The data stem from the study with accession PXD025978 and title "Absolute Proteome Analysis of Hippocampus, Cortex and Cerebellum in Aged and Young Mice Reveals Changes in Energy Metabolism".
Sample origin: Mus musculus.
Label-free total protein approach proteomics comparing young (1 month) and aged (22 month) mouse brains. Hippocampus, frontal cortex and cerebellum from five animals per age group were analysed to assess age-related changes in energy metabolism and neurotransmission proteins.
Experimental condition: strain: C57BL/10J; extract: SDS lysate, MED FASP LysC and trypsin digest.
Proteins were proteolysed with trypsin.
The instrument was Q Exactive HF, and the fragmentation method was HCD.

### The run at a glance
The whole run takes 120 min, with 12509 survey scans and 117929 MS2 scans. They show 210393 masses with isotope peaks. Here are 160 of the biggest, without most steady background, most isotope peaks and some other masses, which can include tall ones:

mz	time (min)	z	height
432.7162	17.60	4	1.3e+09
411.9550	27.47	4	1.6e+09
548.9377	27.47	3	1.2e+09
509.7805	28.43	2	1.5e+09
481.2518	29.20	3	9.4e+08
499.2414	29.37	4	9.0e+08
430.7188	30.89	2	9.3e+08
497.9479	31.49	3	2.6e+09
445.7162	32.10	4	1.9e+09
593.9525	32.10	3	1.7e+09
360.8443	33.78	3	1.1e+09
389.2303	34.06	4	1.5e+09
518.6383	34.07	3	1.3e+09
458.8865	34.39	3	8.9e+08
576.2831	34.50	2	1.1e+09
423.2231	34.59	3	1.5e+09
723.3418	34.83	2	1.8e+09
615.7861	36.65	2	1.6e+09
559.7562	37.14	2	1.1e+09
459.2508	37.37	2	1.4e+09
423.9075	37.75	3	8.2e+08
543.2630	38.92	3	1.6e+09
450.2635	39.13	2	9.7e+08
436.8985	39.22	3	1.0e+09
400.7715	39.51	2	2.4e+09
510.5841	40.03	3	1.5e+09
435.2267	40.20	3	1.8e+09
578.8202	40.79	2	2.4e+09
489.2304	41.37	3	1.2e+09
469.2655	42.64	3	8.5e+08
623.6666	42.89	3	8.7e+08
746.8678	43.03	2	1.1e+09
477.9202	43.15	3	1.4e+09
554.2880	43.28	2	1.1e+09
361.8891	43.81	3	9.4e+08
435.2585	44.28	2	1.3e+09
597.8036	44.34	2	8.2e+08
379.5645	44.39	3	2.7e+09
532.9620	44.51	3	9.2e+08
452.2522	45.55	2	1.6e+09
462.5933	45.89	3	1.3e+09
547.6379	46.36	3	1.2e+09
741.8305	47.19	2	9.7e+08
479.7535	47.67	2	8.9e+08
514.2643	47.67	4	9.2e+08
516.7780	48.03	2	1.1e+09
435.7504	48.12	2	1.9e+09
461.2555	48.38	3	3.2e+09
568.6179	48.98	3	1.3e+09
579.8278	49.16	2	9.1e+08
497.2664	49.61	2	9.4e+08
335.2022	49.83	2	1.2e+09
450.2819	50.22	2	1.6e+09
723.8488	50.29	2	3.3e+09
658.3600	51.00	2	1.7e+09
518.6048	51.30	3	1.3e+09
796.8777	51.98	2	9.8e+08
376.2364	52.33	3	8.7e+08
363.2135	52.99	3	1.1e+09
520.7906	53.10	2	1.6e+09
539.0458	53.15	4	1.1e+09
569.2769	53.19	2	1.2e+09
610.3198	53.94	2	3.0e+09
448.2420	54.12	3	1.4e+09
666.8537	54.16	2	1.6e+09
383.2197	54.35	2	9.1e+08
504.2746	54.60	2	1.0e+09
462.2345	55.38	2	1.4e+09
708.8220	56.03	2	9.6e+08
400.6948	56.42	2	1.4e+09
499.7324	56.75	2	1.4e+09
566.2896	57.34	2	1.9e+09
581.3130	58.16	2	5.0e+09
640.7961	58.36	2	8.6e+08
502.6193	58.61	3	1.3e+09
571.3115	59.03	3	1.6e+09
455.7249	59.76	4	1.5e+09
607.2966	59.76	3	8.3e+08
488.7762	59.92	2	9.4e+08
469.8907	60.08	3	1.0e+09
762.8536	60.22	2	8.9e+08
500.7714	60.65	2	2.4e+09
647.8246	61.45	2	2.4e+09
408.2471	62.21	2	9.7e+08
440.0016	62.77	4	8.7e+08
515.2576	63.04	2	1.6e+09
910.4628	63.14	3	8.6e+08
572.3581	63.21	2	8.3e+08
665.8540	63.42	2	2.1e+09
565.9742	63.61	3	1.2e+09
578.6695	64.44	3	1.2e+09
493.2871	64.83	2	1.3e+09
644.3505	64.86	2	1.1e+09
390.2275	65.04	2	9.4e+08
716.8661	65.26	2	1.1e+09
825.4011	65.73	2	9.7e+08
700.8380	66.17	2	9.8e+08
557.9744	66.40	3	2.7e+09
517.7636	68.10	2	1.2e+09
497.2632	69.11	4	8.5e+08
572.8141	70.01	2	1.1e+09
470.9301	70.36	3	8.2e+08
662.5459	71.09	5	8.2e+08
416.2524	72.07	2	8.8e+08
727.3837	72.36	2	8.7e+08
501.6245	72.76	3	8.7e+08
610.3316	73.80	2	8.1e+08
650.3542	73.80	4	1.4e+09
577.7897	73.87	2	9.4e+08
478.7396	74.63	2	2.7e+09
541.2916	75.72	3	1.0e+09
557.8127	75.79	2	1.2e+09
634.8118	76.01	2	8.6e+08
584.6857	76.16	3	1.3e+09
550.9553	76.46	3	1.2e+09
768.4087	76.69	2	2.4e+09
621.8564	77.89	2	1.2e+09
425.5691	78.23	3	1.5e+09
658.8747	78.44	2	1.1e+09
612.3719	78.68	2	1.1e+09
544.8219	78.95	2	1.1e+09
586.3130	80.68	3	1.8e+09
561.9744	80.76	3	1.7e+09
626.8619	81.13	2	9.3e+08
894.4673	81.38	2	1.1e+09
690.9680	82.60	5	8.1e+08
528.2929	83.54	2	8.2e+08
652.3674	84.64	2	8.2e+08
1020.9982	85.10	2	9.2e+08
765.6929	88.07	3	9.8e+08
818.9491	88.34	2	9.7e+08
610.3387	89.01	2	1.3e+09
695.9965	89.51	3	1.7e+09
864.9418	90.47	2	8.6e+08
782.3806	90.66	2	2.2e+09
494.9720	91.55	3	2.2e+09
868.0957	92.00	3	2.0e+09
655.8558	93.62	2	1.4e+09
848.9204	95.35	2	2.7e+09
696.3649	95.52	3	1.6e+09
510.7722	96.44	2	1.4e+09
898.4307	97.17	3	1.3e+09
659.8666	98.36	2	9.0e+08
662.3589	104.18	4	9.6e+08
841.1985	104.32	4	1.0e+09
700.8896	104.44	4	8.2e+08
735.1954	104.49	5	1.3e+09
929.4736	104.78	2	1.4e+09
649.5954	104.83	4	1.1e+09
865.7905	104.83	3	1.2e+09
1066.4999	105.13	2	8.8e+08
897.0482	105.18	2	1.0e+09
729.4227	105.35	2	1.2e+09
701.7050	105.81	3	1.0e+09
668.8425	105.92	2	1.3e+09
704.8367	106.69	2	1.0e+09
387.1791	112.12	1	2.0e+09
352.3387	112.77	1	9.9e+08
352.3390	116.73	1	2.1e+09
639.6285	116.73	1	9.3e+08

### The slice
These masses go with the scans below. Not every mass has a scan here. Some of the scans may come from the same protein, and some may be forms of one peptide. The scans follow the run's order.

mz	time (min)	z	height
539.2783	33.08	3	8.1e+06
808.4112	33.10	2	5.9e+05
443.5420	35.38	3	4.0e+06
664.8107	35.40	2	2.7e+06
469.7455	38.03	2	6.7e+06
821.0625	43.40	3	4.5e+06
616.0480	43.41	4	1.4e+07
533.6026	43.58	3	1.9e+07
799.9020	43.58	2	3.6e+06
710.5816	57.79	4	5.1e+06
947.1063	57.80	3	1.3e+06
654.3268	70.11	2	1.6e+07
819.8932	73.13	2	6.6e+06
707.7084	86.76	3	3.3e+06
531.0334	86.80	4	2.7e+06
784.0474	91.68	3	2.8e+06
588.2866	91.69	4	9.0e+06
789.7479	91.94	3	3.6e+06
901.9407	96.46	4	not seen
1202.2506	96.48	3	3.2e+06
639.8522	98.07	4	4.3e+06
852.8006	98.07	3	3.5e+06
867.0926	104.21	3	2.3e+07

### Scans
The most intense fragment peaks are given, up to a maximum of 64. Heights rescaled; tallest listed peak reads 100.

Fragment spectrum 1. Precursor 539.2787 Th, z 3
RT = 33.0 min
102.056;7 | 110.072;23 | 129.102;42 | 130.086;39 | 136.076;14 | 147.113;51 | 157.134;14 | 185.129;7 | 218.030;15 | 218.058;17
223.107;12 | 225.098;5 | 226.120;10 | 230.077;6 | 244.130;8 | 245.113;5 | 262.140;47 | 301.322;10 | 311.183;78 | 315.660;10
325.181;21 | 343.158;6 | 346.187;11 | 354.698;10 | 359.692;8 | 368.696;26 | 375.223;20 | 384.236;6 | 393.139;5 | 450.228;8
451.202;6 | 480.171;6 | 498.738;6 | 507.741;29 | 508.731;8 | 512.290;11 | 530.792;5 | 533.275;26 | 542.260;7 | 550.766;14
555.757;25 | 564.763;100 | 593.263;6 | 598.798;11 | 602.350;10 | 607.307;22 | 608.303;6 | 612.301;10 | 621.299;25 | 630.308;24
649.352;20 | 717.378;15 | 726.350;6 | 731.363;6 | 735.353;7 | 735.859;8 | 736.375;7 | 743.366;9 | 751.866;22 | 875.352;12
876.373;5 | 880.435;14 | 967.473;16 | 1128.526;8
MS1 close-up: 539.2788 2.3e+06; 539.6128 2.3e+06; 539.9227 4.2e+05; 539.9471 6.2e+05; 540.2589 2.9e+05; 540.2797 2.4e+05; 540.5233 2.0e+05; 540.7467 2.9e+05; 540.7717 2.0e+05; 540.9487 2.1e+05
Explained peaks:
b9^2	564.76
y1	147.11
y2	262.14
y1-H2O	129.10
y1-NH3	130.09
b8^2	507.74
parent-H2O^3	533.28
b6^2	368.70
b10^2	621.30
b9-H2O^2	555.76
immonium H	110.07
y12^2	751.87
b5^2	325.18
b5	649.35
y3	375.22
y8	967.47
y6	717.38
immonium Y	136.08
y7	880.44
b4	512.29
b10-H2O^2	612.30
y5	602.35
y12-NH3^2	743.37
b12^2+i	735.86
b9	1128.53
b7^2	450.23
b6-H2O^2	359.69
y2-H2O	244.13
b12^2	735.35
b8-H2O^2	498.74
b3	384.24
SYDN internal	480.17
DN internal	230.08
b12-H2O^2	726.35
y2-NH3	245.11
YDN internal	393.14
HS internal	225.10
Assignment: INRQHSYDNILDK, very high

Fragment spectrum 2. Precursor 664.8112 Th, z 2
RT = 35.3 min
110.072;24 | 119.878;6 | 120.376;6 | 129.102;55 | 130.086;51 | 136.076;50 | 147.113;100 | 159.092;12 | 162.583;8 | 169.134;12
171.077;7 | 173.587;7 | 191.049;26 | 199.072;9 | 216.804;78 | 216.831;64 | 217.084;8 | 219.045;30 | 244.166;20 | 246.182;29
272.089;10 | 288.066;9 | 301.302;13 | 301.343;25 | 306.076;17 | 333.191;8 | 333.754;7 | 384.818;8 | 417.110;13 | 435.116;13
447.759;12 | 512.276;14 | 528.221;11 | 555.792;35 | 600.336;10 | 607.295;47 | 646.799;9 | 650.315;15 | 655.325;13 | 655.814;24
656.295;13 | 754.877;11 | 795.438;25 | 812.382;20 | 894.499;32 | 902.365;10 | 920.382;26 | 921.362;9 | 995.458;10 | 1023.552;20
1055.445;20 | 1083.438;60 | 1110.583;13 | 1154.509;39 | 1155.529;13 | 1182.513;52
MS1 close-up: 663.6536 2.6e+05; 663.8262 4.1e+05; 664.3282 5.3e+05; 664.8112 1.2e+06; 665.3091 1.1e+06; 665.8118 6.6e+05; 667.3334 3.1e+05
Explained peaks:
y1	147.11
b9	1083.44
y1-H2O	129.10
b10	1182.51
y1-NH3	130.09
immonium Y	136.08
y10^2	607.30
y9^2	555.79
y7	894.50
b2	219.05
y2	246.18
a2	191.05
b8	920.38
y6	795.44
parent-H2O^2	655.81
y8	1023.55
a9	1055.45
b3	306.08
y8^2	512.28
parent-NH3^2	656.30
y9	1110.58
b4	435.12
b4-H2O	417.11
y7^2	447.76
b8-H2O	902.37
b3-H2O	288.07
SE-H2O internal	199.07
SE internal	217.08
Assignment: DCSEVERTYVK, very high

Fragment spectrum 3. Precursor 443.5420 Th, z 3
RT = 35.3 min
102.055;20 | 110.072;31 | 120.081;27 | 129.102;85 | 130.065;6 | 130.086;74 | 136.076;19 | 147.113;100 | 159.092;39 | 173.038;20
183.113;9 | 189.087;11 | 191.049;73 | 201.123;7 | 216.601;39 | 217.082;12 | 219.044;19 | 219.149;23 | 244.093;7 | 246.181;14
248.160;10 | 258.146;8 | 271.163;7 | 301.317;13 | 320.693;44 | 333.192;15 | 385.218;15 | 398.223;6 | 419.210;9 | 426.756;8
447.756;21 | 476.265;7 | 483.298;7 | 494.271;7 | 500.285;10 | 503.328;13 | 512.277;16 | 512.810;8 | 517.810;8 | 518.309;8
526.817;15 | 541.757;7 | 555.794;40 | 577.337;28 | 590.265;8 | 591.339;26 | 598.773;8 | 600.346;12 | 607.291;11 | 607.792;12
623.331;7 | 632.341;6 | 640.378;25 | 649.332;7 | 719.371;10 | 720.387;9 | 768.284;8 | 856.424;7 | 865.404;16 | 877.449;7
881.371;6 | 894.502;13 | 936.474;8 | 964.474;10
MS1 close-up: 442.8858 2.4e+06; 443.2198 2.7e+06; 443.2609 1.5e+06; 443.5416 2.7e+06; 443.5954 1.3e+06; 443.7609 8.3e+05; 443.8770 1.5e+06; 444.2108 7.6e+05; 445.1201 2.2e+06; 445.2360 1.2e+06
The same neutral mass as scan 2, in a different charge state and at about the same time. The peaks in common include that scan's b2, y1, y2, y7, y7^2, y8^2, y9^2 and y10^2.
Explained peaks:
y1	147.11
y1-H2O	129.10
y1-NH3	130.09
a2	191.05
y9^2	555.79
y7^2	447.76
immonium E	102.06
b2	219.04
immonium Y	136.08
y8^2	512.28
VER internal	385.22
y2	246.18
y7	894.50
y10^2+i	607.79
y10^2	607.29
y6^2	398.22
Assignment: DCSEVERTYVK, very high

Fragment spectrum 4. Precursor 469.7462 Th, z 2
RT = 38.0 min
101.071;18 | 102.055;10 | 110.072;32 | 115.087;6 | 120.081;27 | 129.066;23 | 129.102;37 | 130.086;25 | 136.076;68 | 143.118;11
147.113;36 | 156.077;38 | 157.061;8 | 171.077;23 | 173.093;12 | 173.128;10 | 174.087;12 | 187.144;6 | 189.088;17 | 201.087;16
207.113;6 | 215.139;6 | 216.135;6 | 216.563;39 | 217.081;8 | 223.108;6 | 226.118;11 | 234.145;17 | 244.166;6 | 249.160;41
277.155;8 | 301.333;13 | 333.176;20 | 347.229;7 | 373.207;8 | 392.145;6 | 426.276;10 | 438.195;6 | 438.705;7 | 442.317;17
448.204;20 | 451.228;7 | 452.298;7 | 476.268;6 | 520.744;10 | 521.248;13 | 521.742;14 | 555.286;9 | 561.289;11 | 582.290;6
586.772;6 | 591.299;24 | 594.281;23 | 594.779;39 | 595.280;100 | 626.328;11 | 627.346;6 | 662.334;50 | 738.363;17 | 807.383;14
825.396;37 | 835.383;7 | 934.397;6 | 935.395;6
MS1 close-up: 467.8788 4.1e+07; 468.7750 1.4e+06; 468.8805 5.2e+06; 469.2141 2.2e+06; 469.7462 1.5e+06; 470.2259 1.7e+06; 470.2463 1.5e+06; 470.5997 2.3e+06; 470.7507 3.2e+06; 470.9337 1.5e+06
Explained peaks:
immonium Y	136.08
y6	662.33
a2	249.16
y1-H2O	129.10
y7	825.40
y1	147.11
y1-NH3	130.09
y3	333.18
y4	448.20
y7-H2O	807.38
y5	561.29
immonium E	102.06
b2	277.16
Assignment: IYTIDGEK, very high

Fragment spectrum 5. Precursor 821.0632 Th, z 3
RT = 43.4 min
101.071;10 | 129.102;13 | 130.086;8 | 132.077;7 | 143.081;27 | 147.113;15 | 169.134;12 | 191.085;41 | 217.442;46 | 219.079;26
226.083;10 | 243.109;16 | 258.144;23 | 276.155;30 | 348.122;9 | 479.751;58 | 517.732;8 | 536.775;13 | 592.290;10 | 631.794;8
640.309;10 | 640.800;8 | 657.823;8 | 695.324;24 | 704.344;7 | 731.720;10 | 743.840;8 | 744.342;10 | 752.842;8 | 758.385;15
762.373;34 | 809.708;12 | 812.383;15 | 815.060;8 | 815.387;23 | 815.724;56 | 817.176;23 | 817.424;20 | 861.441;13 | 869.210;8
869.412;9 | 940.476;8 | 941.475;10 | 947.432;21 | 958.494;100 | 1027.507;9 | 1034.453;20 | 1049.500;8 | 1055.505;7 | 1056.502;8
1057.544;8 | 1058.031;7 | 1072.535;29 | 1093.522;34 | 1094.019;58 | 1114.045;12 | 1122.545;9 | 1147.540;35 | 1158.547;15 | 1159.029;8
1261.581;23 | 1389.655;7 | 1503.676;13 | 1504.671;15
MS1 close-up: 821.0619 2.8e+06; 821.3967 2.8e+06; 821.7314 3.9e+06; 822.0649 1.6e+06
Explained peaks:
y8	958.49
y8^2	479.75
b19^2+i	1094.02
a2	191.09
b10	1147.54
y6	762.37
b19^2	1093.52
y2	276.16
y9	1072.54
b2	219.08
b12^2	695.32
b11	1261.58
y14^2	815.39
y2-H2O	258.14
b8	947.43
b9	1034.45
NQ internal	243.11
y1	147.11
b13+i	1504.67
y7	861.44
b13	1503.68
y1-H2O	129.10
y9^2	536.78
immonium Q	101.07
y8-NH3	941.48
b13-NH3^2+i	744.34
y10-NH3^2	592.29
b3	348.12
y9-NH3+i	1056.50
y1-NH3	130.09
y8-H2O	940.48
b9^2	517.73
y11^2	657.82
b13-NH3^2	743.84
parent-H2O^3	815.06
y9-NH3	1055.51
b6	704.34
b12	1389.66
Assignment: SMESLRQDSLNQNPVSQRDEK, very high

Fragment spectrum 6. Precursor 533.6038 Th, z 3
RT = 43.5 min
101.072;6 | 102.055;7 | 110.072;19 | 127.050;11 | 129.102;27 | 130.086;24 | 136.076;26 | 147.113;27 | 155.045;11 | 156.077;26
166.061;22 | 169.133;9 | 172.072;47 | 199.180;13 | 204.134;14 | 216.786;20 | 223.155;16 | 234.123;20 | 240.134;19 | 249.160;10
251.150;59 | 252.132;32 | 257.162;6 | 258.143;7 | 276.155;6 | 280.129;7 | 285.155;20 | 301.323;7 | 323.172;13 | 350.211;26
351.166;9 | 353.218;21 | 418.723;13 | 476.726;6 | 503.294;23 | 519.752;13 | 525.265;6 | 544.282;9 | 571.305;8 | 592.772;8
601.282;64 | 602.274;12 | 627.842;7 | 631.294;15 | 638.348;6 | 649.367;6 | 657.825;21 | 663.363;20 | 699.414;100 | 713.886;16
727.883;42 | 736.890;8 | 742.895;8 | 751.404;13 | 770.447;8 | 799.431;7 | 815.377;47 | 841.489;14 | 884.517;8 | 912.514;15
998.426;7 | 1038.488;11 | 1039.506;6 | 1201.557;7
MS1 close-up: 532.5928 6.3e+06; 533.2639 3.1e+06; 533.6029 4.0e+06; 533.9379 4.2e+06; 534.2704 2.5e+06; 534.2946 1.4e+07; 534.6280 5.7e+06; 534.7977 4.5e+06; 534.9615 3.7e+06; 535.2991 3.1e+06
Explained peaks:
y10^2	601.28
b2	172.07
y1	147.11
y1-H2O	129.10
immonium Y	136.08
y1-NH3	130.09
y11^2	657.83
b3	285.16
y4^2	240.13
y2	204.13
y9^2	519.75
y7^2	418.72
b2-NH3	155.05
y9	1038.49
b5-NH3	544.28
y10-NH3^2	592.77
y10	1201.56
a3	257.16
immonium Q	101.07
Assignment: GNLIYSDNRSFQGK, very high

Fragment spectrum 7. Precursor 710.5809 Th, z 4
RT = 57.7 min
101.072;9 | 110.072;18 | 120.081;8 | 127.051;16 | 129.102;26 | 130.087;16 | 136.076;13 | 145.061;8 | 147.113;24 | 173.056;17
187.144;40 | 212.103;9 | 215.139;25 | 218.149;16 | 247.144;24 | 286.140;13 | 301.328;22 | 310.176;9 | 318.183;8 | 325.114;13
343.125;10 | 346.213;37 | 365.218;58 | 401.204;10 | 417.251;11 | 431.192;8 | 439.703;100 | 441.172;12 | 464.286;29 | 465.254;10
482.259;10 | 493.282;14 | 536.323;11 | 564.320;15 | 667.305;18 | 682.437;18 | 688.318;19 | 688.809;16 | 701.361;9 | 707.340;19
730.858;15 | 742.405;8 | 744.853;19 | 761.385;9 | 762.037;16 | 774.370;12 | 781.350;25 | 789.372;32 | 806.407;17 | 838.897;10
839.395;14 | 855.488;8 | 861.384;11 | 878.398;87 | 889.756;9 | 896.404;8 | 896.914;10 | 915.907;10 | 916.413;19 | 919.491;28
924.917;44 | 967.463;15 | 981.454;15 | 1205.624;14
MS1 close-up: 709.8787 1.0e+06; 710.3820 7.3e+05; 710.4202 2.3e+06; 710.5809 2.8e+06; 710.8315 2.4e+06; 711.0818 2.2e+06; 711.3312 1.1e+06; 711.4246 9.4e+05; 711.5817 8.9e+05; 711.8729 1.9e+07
Explained peaks:
y7^2	439.70
y7	878.40
b17^2	924.92
TL-CO internal	187.14
y20^3	789.37
y1-H2O	129.10
y6	781.35
TL internal	215.14
y1	147.11
b17-NH3^2	916.41
y5	667.31
immonium H	110.07
b2	173.06
y1-NH3	130.09
b18^2	981.45
b15^2+i	839.40
DGL internal	286.14
immonium Y	136.08
PNND internal	441.17
b14^2	774.37
b16^2+i	896.91
b17-H2O^2	915.91
b15^2	838.90
b4-H2O	343.13
immonium Q	101.07
NP internal	212.10
y2	310.18
y23^3	889.76
a2	145.06
y7-NH3^2	431.19
b16^2	896.40
Assignment: GDSTLPMNRNPLHNEDGLPNNDQYK, high

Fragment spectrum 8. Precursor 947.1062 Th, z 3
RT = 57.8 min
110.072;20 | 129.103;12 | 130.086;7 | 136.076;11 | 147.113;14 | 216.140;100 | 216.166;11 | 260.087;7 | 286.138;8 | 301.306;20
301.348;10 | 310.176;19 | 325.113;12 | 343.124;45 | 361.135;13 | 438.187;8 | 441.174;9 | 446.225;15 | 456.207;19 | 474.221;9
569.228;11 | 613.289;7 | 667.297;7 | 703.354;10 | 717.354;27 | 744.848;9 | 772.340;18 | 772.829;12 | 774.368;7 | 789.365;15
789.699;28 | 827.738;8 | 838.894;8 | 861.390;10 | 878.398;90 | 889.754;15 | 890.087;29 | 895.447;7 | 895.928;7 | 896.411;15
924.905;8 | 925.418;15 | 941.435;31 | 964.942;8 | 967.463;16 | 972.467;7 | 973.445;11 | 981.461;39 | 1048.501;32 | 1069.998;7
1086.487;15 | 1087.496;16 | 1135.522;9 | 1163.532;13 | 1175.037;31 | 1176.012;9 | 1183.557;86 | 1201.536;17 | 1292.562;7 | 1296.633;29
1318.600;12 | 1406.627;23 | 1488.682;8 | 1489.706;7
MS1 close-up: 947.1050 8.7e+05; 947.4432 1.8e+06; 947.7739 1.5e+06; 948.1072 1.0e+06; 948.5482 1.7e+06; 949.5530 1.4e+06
The same neutral mass as scan 7, at another charge and at about the same time. Shared peaks include that scan's b16^2, b17^2, b18^2, y1, y2, y5, y7 and y23^3.
Explained peaks:
y7	878.40
b11	1183.56
b4-H2O	343.12
b18^2	981.46
y9	1048.50
parent-NH3^3	941.44
y20-NH3^2	1175.04
b12	1296.63
y23^3+i	890.09
b13^2	717.35
y12	1406.63
immonium H	110.07
b5-H2O	456.21
y2	310.18
y13^2	772.34
b22^2	1201.54
b10+i	1087.50
y23^3	889.75
y16-H2O^2	925.42
a5	446.23
b10	1086.49
b16^2	896.41
y1	147.11
b4	361.14
y10	1163.53
y1-H2O	129.10
immonium Y	136.08
PNNDQ internal	569.23
y7-NH3	861.39
PNND internal	441.17
b21-NH3^2	1135.52
b5	474.22
b15^2	838.89
b17^2	924.91
DGL internal	286.14
b14^2	774.37
y11	1292.56
y1-NH3	130.09
b9	972.47
PMNRN internal	613.29
b3	260.09
y5	667.30
Assignment: GDSTLPMNRNPLHNEDGLPNNDQYK, very high

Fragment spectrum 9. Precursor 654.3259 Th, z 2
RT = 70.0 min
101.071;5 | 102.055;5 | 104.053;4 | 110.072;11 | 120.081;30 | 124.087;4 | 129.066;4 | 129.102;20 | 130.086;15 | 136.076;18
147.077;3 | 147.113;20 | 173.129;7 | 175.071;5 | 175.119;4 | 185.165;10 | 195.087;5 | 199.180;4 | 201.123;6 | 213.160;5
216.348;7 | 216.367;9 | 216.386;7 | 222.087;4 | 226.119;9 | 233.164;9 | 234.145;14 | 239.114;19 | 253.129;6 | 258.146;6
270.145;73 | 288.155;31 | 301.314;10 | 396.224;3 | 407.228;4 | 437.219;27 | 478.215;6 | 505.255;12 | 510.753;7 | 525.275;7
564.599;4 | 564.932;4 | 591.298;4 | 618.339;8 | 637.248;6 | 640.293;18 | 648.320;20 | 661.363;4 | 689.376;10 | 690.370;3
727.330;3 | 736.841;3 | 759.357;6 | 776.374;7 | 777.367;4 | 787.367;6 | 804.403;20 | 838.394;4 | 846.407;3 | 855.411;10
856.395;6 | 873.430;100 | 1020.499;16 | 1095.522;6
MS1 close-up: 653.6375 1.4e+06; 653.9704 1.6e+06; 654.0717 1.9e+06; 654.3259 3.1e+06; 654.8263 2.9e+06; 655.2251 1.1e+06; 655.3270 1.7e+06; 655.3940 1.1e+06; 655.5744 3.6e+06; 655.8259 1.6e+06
Explained peaks:
y8	873.43
b3-H2O	270.15
b3	288.16
immonium F	120.08
y8^2	437.22
y1	147.11
y1-H2O	129.10
y6	648.32
PQGLED internal	640.29
y9	1020.50
y1-NH3	130.09
y2	234.15
PQ internal	226.12
SL-CO internal	173.13
y7	776.37
y9^2	510.75
y7-NH3	759.36
SL internal	201.12
y4	478.22
b2	175.07
immonium Q	101.07
immonium E	102.06
y5	591.30
a2	147.08
PQGL internal	396.22
Assignment: SSLFPQGLEDSK, very high

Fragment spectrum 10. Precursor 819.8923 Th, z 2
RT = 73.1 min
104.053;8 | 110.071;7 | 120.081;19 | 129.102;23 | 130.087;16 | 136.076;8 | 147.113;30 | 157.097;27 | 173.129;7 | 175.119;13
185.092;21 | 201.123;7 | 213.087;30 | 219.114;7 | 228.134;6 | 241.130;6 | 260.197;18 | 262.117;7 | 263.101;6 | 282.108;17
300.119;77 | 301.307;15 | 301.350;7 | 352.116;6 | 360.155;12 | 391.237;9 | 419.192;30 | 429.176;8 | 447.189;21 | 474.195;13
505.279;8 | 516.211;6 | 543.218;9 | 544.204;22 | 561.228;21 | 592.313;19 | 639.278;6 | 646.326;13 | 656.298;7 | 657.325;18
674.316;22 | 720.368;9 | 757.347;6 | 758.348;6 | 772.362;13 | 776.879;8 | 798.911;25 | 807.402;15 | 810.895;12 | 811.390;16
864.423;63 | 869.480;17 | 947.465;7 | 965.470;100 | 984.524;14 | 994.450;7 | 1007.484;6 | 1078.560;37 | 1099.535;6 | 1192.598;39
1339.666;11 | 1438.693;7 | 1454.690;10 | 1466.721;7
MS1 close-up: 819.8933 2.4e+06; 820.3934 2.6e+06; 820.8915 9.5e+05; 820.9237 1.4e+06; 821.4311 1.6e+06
Explained peaks:
y9	965.47
b3	300.12
y8	864.42
y11	1192.60
y10	1078.56
y1	147.11
a4	419.19
PD internal	213.09
a2	157.10
y1-H2O	129.10
b6	674.32
b5-NH3	544.20
b2	185.09
b5	561.23
b4	447.19
immonium F	120.08
y5	592.31
y2	260.20
b3-H2O	282.11
y1-NH3	130.09
parent-H2O^2+i	811.39
y7	807.40
PDFN internal	474.20
PDF internal	360.16
parent-H2O^2	810.90
y12	1339.67
y13	1454.69
y3	391.24
b5-H2O	543.22
y6	720.37
y4	505.28
immonium M	104.05
b4-H2O	429.18
FN internal	262.12
b6-H2O	656.30
y9-H2O	947.47
NL internal	228.13
b7-H2O	757.35
DF internal	263.10
Assignment: SPDFNLTGSQSNMLK, very high

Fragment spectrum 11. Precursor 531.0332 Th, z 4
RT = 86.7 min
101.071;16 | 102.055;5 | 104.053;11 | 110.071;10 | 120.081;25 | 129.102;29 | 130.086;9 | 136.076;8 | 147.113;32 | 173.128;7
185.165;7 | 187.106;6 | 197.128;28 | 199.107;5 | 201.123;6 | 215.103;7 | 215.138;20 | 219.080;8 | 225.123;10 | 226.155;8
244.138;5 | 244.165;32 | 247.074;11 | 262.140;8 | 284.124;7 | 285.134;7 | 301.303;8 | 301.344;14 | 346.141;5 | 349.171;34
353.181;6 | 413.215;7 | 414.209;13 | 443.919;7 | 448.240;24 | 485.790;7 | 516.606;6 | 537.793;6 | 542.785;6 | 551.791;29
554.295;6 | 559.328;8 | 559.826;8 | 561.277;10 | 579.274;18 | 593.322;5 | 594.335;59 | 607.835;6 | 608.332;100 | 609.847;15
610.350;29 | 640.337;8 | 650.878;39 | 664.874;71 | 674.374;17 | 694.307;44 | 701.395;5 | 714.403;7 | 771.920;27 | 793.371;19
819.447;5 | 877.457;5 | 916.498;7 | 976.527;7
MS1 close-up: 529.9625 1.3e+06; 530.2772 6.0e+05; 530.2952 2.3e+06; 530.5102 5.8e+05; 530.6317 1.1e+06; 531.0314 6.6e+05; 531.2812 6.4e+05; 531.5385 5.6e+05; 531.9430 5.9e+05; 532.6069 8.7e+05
Explained peaks:
b11^2	608.33
b12^2	664.87
y6	694.31
y3	349.17
y1	147.11
y1-H2O	129.10
b10^2	551.79
b14^2	771.92
immonium F	120.08
y4	448.24
y7	793.37
immonium Q	101.07
b4	414.21
immonium M	104.05
DM internal	247.07
b5	561.28
y1-NH3	130.09
y2	262.14
DM-CO internal	219.08
b13^2	714.40
VD internal	215.10
SL-CO internal	173.13
b10-H2O^2	542.79
SL internal	201.12
VS internal	187.11
VDM internal	346.14
Assignment: RAADFIQRGSLIVDMVSDK, very high

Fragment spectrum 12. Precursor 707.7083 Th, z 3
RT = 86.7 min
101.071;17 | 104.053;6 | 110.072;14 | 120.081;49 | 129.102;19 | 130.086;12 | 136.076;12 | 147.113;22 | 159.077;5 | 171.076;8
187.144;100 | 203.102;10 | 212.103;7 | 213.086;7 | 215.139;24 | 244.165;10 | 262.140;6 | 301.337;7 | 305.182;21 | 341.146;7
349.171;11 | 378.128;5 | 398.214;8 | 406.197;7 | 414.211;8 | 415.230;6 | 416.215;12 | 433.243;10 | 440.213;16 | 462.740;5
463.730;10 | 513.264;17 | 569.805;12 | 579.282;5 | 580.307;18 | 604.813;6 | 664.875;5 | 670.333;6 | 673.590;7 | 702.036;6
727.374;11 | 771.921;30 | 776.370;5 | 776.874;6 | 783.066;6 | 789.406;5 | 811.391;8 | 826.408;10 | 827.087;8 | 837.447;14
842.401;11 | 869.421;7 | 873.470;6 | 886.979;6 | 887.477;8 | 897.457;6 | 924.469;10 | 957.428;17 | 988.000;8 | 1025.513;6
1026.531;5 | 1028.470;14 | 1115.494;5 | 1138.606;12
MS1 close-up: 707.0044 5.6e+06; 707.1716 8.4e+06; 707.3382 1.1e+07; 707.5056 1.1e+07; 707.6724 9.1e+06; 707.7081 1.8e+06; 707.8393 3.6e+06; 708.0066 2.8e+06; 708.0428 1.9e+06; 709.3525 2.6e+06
Same neutral mass as scan 11, in a different charge state and at about the same time. Shared peaks include scan 11's b4, b12^2, b14^2, y1, y2 and y3.
Explained peaks:
immonium F	120.08
b14^2	771.92
y1	147.11
y1-H2O	129.10
immonium Q	101.07
b15^2	837.45
y1-NH3	130.09
y3	349.17
b16^2+i	887.48
b18^2	988.00
b4	414.21
immonium M	104.05
parent-NH3^3	702.04
y2	262.14
b16^2	886.98
y5	579.28
b12^2	664.88
Assignment: RAADFIQRGSLIVDMVSDK, high

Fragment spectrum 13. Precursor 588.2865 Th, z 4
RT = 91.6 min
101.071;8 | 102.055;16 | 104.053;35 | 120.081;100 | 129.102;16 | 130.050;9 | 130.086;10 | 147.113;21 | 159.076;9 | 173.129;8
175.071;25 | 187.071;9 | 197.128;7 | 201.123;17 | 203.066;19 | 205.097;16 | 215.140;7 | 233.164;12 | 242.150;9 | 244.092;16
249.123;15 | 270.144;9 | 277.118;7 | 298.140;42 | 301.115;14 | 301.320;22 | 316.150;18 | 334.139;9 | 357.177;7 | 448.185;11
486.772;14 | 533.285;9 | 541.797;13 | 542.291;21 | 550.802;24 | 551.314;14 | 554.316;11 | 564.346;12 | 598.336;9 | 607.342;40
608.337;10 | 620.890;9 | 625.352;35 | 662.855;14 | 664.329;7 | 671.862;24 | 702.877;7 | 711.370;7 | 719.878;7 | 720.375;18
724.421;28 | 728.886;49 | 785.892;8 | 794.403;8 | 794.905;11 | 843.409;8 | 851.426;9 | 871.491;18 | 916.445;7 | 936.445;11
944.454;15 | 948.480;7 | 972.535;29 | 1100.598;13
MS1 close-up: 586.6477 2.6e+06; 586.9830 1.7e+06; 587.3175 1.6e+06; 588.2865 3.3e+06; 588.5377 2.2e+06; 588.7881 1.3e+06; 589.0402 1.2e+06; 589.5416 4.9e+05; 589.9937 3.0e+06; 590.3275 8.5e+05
Explained peaks:
immonium F	120.08
y12^2	728.89
b3-H2O	298.14
y10^2	607.34
immonium M	104.05
y5	625.35
y8	972.54
y6	724.42
a2	175.07
y11^2	671.86
y9^2	550.80
y9-NH3^2	542.29
y1	147.11
b2	203.07
y12-NH3^2	720.38
y7	871.49
b3	316.15
SI internal	201.12
EN internal	244.09
immonium E	102.06
FG internal	205.10
y1-H2O	129.10
y16^2	944.45
TF internal	249.12
GEN internal	301.12
y11-H2O^2	662.86
y8^2	486.77
y9	1100.60
y9-H2O^2	541.80
y13^2+i	794.91
y4	554.32
FGEN internal	448.19
y1-NH3	130.09
y14^2	851.43
GE internal	187.07
GE-CO internal	159.08
FGE internal	334.14
y10-H2O^2	598.34
LQ internal	242.15
y13^2	794.40
y13-NH3^2	785.89
immonium Q	101.07
SI-CO internal	173.13
NEL internal	357.18
y12-H2O^2	719.88
Assignment: DSIFGENMNELQTFVANRHK, very high

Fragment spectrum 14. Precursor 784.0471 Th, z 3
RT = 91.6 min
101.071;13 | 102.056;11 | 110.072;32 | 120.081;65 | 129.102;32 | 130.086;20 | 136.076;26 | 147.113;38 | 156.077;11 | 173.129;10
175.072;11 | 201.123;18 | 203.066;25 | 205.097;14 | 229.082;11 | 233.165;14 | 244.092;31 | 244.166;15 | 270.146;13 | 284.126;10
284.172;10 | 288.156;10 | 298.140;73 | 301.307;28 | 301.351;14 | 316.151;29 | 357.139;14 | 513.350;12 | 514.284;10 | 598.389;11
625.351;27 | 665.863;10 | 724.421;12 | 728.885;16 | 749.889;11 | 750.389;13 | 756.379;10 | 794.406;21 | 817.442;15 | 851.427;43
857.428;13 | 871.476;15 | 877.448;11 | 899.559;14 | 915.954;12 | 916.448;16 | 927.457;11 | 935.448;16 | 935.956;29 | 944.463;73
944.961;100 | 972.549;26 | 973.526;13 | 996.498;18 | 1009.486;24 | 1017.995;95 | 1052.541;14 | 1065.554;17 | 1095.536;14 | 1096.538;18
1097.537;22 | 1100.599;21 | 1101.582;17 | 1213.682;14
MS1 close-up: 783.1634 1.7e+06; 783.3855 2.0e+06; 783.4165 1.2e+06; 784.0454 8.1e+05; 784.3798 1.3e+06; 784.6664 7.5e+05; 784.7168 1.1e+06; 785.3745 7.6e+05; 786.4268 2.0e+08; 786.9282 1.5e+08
The same neutral mass as scan 13, in a different charge state and at about the same time. Shared peaks include scan 13's y5, y6, y8, y9, y12^2, y13^2, y14^2 and y16^2.
Explained peaks:
y16^2+i	944.96
y17^2	1018.00
b3-H2O	298.14
y16^2	944.46
immonium F	120.08
y14^2	851.43
y1	147.11
immonium H	110.07
y1-H2O	129.10
EN internal	244.09
y16-NH3^2	935.96
b3	316.15
y5	625.35
y8	972.55
b2	203.07
y17-NH3^2	1009.49
y13^2	794.41
y9	1100.60
y1-NH3	130.09
SI internal	201.12
y16-H2O^2	935.45
y15^2+i	916.45
y12^2	728.89
y10	1213.68
FG internal	205.10
immonium Q	101.07
y15^2	915.95
y6	724.42
a2	175.07
immonium E	102.06
a3	288.16
SI-CO internal	173.13
y2	284.17
Assignment: DSIFGENMNELQTFVANRHK, very high

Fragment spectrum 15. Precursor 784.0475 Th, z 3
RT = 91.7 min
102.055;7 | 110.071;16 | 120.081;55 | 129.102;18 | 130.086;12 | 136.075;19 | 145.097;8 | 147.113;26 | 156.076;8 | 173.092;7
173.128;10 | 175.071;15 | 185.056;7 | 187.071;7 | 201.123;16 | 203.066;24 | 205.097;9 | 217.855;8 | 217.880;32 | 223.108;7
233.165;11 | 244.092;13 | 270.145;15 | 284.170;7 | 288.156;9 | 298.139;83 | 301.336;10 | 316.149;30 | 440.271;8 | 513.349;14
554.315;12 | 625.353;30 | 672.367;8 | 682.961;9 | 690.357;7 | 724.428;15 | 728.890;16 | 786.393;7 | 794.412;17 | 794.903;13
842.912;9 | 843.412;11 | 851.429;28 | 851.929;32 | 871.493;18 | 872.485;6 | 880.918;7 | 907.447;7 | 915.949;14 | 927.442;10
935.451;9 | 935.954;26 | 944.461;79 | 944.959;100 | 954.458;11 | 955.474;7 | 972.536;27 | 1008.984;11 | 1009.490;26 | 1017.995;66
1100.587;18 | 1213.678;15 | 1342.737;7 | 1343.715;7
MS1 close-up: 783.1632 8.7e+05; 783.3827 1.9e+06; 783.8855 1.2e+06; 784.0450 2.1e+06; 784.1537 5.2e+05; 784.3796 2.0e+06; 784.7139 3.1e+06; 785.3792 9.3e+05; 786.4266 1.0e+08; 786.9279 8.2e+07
The same precursor as scan 14 and at about the same time. Recurring here: scan 14's y9, y10, y12^2, y13^2, y14^2, y15^2, y16^2 and y17^2.
Explained peaks:
y16^2+i	944.96
b3-H2O	298.14
y16^2	944.46
y17^2	1018.00
immonium F	120.08
y14^2+i	851.93
b3	316.15
y5	625.35
y14^2	851.43
y8	972.54
y17-NH3^2	1009.49
y1	147.11
y16-NH3^2	935.95
b2	203.07
y9	1100.59
y1-H2O	129.10
y7	871.49
y13^2	794.41
SI internal	201.12
y12^2	728.89
immonium H	110.07
y6	724.43
y10	1213.68
a2	175.07
y15^2	915.95
EN internal	244.09
y1-NH3	130.09
y4	554.32
y14-NH3^2+i	843.41
y17-H2O^2	1008.98
SI-CO internal	173.13
FG internal	205.10
a3	288.16
y16-H2O^2	935.45
y14-NH3^2	842.91
y3	440.27
immonium E	102.06
y2	284.17
y11	1342.74
b2-H2O	185.06
GE internal	187.07
y15-NH3^2	907.45
Assignment: DSIFGENMNELQTFVANRHK, very high

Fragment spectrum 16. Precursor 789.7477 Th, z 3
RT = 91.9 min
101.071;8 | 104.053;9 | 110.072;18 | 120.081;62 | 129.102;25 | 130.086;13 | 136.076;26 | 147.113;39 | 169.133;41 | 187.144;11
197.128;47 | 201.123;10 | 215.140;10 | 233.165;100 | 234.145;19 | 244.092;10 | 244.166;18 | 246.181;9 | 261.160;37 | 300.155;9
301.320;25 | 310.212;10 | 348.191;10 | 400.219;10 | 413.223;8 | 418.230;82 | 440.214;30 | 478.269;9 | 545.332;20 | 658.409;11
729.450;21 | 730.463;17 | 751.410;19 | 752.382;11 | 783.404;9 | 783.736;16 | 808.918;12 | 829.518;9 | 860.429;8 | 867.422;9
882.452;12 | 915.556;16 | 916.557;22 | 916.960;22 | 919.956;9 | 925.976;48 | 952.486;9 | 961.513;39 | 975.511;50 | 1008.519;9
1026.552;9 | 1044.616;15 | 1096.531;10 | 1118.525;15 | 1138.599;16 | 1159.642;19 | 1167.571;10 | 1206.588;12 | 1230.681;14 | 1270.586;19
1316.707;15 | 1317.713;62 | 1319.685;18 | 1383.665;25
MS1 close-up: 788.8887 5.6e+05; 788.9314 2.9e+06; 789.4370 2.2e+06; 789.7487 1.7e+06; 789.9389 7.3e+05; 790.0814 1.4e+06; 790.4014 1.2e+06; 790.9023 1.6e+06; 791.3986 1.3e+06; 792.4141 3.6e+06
Explained peaks:
y4	418.23
immonium F	120.08
b17^2	975.51
b16^2	925.98
y1	147.11
immonium Y	136.08
y1-H2O	129.10
b16-H2O^2	916.96
y7	751.41
y2	234.15
parent-H2O^3	783.74
y1-NH3	130.09
b14^2	808.92
b15^2	882.45
b13^2	752.38
SLF internal	348.19
y4-H2O	400.22
LEG internal	300.16
b8-NH3	952.49
Assignment: DRERLLEGNLYGSLFSVPSSK, high

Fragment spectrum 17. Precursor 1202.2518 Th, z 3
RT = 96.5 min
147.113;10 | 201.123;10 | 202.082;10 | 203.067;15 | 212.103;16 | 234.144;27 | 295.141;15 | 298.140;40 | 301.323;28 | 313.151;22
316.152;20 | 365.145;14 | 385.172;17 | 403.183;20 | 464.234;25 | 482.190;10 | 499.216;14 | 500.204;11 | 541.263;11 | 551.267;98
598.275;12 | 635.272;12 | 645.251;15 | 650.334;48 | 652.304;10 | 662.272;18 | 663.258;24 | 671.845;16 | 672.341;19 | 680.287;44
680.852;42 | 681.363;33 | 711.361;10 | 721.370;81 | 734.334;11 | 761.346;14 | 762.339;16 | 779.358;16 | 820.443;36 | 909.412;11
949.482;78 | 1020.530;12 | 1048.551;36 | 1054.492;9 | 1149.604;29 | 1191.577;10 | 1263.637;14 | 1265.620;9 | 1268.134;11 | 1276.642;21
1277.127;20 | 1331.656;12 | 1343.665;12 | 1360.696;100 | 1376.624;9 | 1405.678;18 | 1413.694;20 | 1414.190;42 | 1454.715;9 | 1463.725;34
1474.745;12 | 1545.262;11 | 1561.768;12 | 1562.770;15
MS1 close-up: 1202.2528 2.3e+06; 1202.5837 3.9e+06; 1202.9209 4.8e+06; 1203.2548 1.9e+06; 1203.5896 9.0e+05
Explained peaks:
y13	1360.70
y5	551.27
y7	721.37
y9	949.48
y6	650.33
b6	680.29
y13^2	680.85
y26^2+i	1414.19
b3-H2O	298.14
y10	1048.55
y8	820.44
y11	1149.60
y2	234.14
y4	464.23
b6-NH3	663.26
PNT internal	313.15
b3	316.15
y26^2	1413.69
b4	403.18
y13-NH3^2	672.34
b6-H2O	662.27
b4-H2O	385.17
b7	779.36
y13-H2O^2	671.85
b7-NH3	762.34
NP internal	212.10
y15+i	1562.77
b2	203.07
PNT-H2O internal	295.14
b5-H2O	499.22
SNY internal	365.15
b7-H2O	761.35
y12	1263.64
y14	1474.75
y15	1561.77
y13-NH3	1343.67
y25-NH3^2	1331.66
PNTVE internal	541.26
b5-NH3	500.20
b8-NH3	909.41
SN internal	202.08
y1	147.11
SL internal	201.12
b12	1376.62
b9	1054.49
y27-NH3^2	1454.72
Assignment: DSLSNYVFQGQHPLTLNESNPNTVEVAVSTESK, very high

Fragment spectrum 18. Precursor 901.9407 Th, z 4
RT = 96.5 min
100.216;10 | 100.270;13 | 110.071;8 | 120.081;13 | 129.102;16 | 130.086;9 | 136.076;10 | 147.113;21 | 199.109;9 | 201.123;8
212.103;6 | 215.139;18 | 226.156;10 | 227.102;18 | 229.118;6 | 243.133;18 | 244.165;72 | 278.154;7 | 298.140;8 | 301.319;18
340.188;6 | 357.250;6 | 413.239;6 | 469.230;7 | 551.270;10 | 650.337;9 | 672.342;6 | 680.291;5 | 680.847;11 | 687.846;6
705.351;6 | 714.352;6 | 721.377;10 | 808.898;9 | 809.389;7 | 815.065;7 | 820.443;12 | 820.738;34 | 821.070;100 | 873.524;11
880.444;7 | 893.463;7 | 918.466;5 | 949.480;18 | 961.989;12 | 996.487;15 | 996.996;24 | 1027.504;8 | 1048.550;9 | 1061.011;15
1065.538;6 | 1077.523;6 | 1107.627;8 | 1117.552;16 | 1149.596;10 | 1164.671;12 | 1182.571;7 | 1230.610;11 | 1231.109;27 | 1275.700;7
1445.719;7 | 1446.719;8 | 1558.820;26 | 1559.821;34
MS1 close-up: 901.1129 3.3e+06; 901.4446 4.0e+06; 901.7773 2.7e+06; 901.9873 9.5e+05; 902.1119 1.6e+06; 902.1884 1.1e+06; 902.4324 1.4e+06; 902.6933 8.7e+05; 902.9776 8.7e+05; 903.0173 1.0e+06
Same neutral mass as scan 17, in a different charge state and at about the same time. The peaks in common include that scan's y5, y6, y7, y8, y9, y10, y11 and y13^2.
Explained peaks:
y1	147.11
y9	949.48
y1-H2O	129.10
immonium F	120.08
y8	820.44
y13^2	680.85
y7	721.38
y5	551.27
immonium Y	136.08
y11	1149.60
y10	1048.55
y1-NH3	130.09
y6	650.34
immonium H	110.07
b3-H2O	298.14
y13-NH3^2	672.34
b6	680.29
Assignment: DSLSNYVFQGQHPLTLNESNPNTVEVAVSTESK, high

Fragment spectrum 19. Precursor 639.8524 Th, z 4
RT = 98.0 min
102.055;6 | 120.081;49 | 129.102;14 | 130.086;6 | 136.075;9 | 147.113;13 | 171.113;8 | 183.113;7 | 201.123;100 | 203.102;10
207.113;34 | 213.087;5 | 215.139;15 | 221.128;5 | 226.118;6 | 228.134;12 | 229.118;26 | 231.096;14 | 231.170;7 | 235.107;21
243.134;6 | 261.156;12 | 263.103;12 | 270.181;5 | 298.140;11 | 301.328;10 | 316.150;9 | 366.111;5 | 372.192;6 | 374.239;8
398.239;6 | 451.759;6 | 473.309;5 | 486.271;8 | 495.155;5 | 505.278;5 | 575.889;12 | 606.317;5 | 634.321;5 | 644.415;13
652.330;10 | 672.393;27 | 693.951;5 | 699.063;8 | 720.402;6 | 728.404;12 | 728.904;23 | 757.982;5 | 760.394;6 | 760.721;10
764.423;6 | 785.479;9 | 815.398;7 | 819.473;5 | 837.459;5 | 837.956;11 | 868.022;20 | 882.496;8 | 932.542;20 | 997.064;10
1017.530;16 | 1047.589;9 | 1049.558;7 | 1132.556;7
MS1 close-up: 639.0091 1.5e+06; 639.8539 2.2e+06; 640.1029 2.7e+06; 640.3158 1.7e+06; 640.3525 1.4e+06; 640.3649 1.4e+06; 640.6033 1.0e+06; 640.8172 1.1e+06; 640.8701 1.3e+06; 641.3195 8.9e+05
Explained peaks:
a2	201.12
immonium F	120.08
SF-CO internal	207.11
b2	229.12
SF internal	235.11
y16^2	932.54
y15^2	868.02
y1-H2O	129.10
TE internal	231.10
y1	147.11
y11^2	644.42
y2	261.16
y10^2	575.89
QV internal	228.13
b3-H2O	298.14
TE-CO internal	203.10
y17^2	997.06
y18^2	1047.59
immonium Y	136.08
b3	316.15
y3	374.24
immonium E	102.06
y1-NH3	130.09
y13^2	757.98
y12^2	693.95
TE-H2O internal	213.09
y4	473.31
Assignment: DLSFTEEGYQVHPRLVVIVLNK, very high
Probably mixed in: AVVQPPQVTEVL, 2+, precursor 640.37. Ions: b2 171.11, y2 231.17, b3 270.18, b4 398.24, b7 720.40, b8 819.47, y8 882.50, b10 1049.56

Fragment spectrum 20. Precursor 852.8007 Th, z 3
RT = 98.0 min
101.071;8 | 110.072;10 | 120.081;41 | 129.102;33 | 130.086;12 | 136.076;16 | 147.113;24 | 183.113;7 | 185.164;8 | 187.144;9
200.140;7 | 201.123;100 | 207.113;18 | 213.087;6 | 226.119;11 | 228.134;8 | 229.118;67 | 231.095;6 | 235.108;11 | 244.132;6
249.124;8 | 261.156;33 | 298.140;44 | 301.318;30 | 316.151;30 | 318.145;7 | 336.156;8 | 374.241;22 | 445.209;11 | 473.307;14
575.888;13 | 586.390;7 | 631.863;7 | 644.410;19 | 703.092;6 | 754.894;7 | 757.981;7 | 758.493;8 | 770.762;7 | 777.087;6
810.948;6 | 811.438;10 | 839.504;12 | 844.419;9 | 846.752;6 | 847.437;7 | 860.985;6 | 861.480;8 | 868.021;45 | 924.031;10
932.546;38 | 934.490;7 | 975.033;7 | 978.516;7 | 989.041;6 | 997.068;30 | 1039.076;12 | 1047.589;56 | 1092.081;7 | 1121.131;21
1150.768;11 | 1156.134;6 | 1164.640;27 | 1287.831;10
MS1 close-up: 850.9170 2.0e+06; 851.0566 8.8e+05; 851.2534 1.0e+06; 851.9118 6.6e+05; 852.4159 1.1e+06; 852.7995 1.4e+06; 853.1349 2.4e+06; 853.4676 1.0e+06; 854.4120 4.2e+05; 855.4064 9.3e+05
The same neutral mass as scan 19, at another charge and at about the same time. Shared peaks include that scan's y4, y10^2, y11^2, y13^2, y15^2, y16^2, y17^2 and y18^2.
Explained peaks:
a2	201.12
b2	229.12
y18^2	1047.59
y15^2	868.02
b3-H2O	298.14
immonium F	120.08
y16^2	932.55
y1-H2O	129.10
y2	261.16
y17^2	997.07
b3	316.15
y20^2	1164.64
y1	147.11
y3	374.24
y19^2	1121.13
y11^2	644.41
SF-CO internal	207.11
immonium Y	136.08
y4	473.31
y10^2	575.89
y1-NH3	130.09
y18-NH3^2	1039.08
y14^2	839.50
y10	1150.77
SF internal	235.11
b4-H2O	445.21
y16-NH3^2	924.03
y11	1287.83
immonium H	110.07
FT internal	249.12
immonium Q	101.07
QV internal	228.13
SFT internal	336.16
SFT-H2O internal	318.15
b19^2	1092.08
y13^2	757.98
QV-CO internal	200.14
y5	586.39
y20-NH3^2	1156.13
y2-NH3	244.13
Assignment: DLSFTEEGYQVHPRLVVIVLNK, very high

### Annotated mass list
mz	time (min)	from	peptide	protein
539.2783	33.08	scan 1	INRQHSYDNILDK	Grin2a
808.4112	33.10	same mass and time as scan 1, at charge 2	INRQHSYDNILDK	Grin2a
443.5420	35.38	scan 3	DCSEVERTYVK	Grin2a
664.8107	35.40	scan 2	DCSEVERTYVK	Grin2a
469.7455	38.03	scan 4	IYTIDGEK	Grin2a
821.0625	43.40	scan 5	SMESLRQDSLNQNPVSQRDEK	Grin2a
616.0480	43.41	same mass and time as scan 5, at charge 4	SMESLRQDSLNQNPVSQRDEK	Grin2a
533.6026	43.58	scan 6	GNLIYSDNRSFQGK	Grin2a
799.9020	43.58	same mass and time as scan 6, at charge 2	GNLIYSDNRSFQGK	Grin2a
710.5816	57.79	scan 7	GDSTLPMNRNPLHNEDGLPNNDQYK	Grin2a
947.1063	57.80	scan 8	GDSTLPMNRNPLHNEDGLPNNDQYK	Grin2a
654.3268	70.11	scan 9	SSLFPQGLEDSK	Grin2a
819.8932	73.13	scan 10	SPDFNLTGSQSNMLK	Grin2a
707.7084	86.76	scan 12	RAADFIQRGSLIVDMVSDK	Grin2a
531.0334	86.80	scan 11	RAADFIQRGSLIVDMVSDK	Grin2a
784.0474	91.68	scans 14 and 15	DSIFGENMNELQTFVANRHK	Grin2a
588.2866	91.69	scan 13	DSIFGENMNELQTFVANRHK	Grin2a
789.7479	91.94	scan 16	DRERLLEGNLYGSLFSVPSSK	Grin2a
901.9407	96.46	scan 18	DSLSNYVFQGQHPLTLNESNPNTVEVAVSTESK	Grin2a
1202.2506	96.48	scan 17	DSLSNYVFQGQHPLTLNESNPNTVEVAVSTESK	Grin2a
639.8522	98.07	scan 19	DLSFTEEGYQVHPRLVVIVLNK	Grin2a
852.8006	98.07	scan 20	DLSFTEEGYQVHPRLVVIVLNK	Grin2a
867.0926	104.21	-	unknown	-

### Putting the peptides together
- Scans 1, 2, 3, 4, 5, 6, 7, 8, 9, 10, 11, 12, 13, 14, 15, 16, 17, 18, 19 and 20: 13 peptides of Glutamate receptor ionotropic, NMDA 2A (Grin2a, P35436). These scans cover residues 347-368, 882-896, 920-1005, 1017-1037, 1097-1107, 1117-1124, 1161-1185, 1286-1298, 1315-1335 and 1341-1352 of its 1464 residues.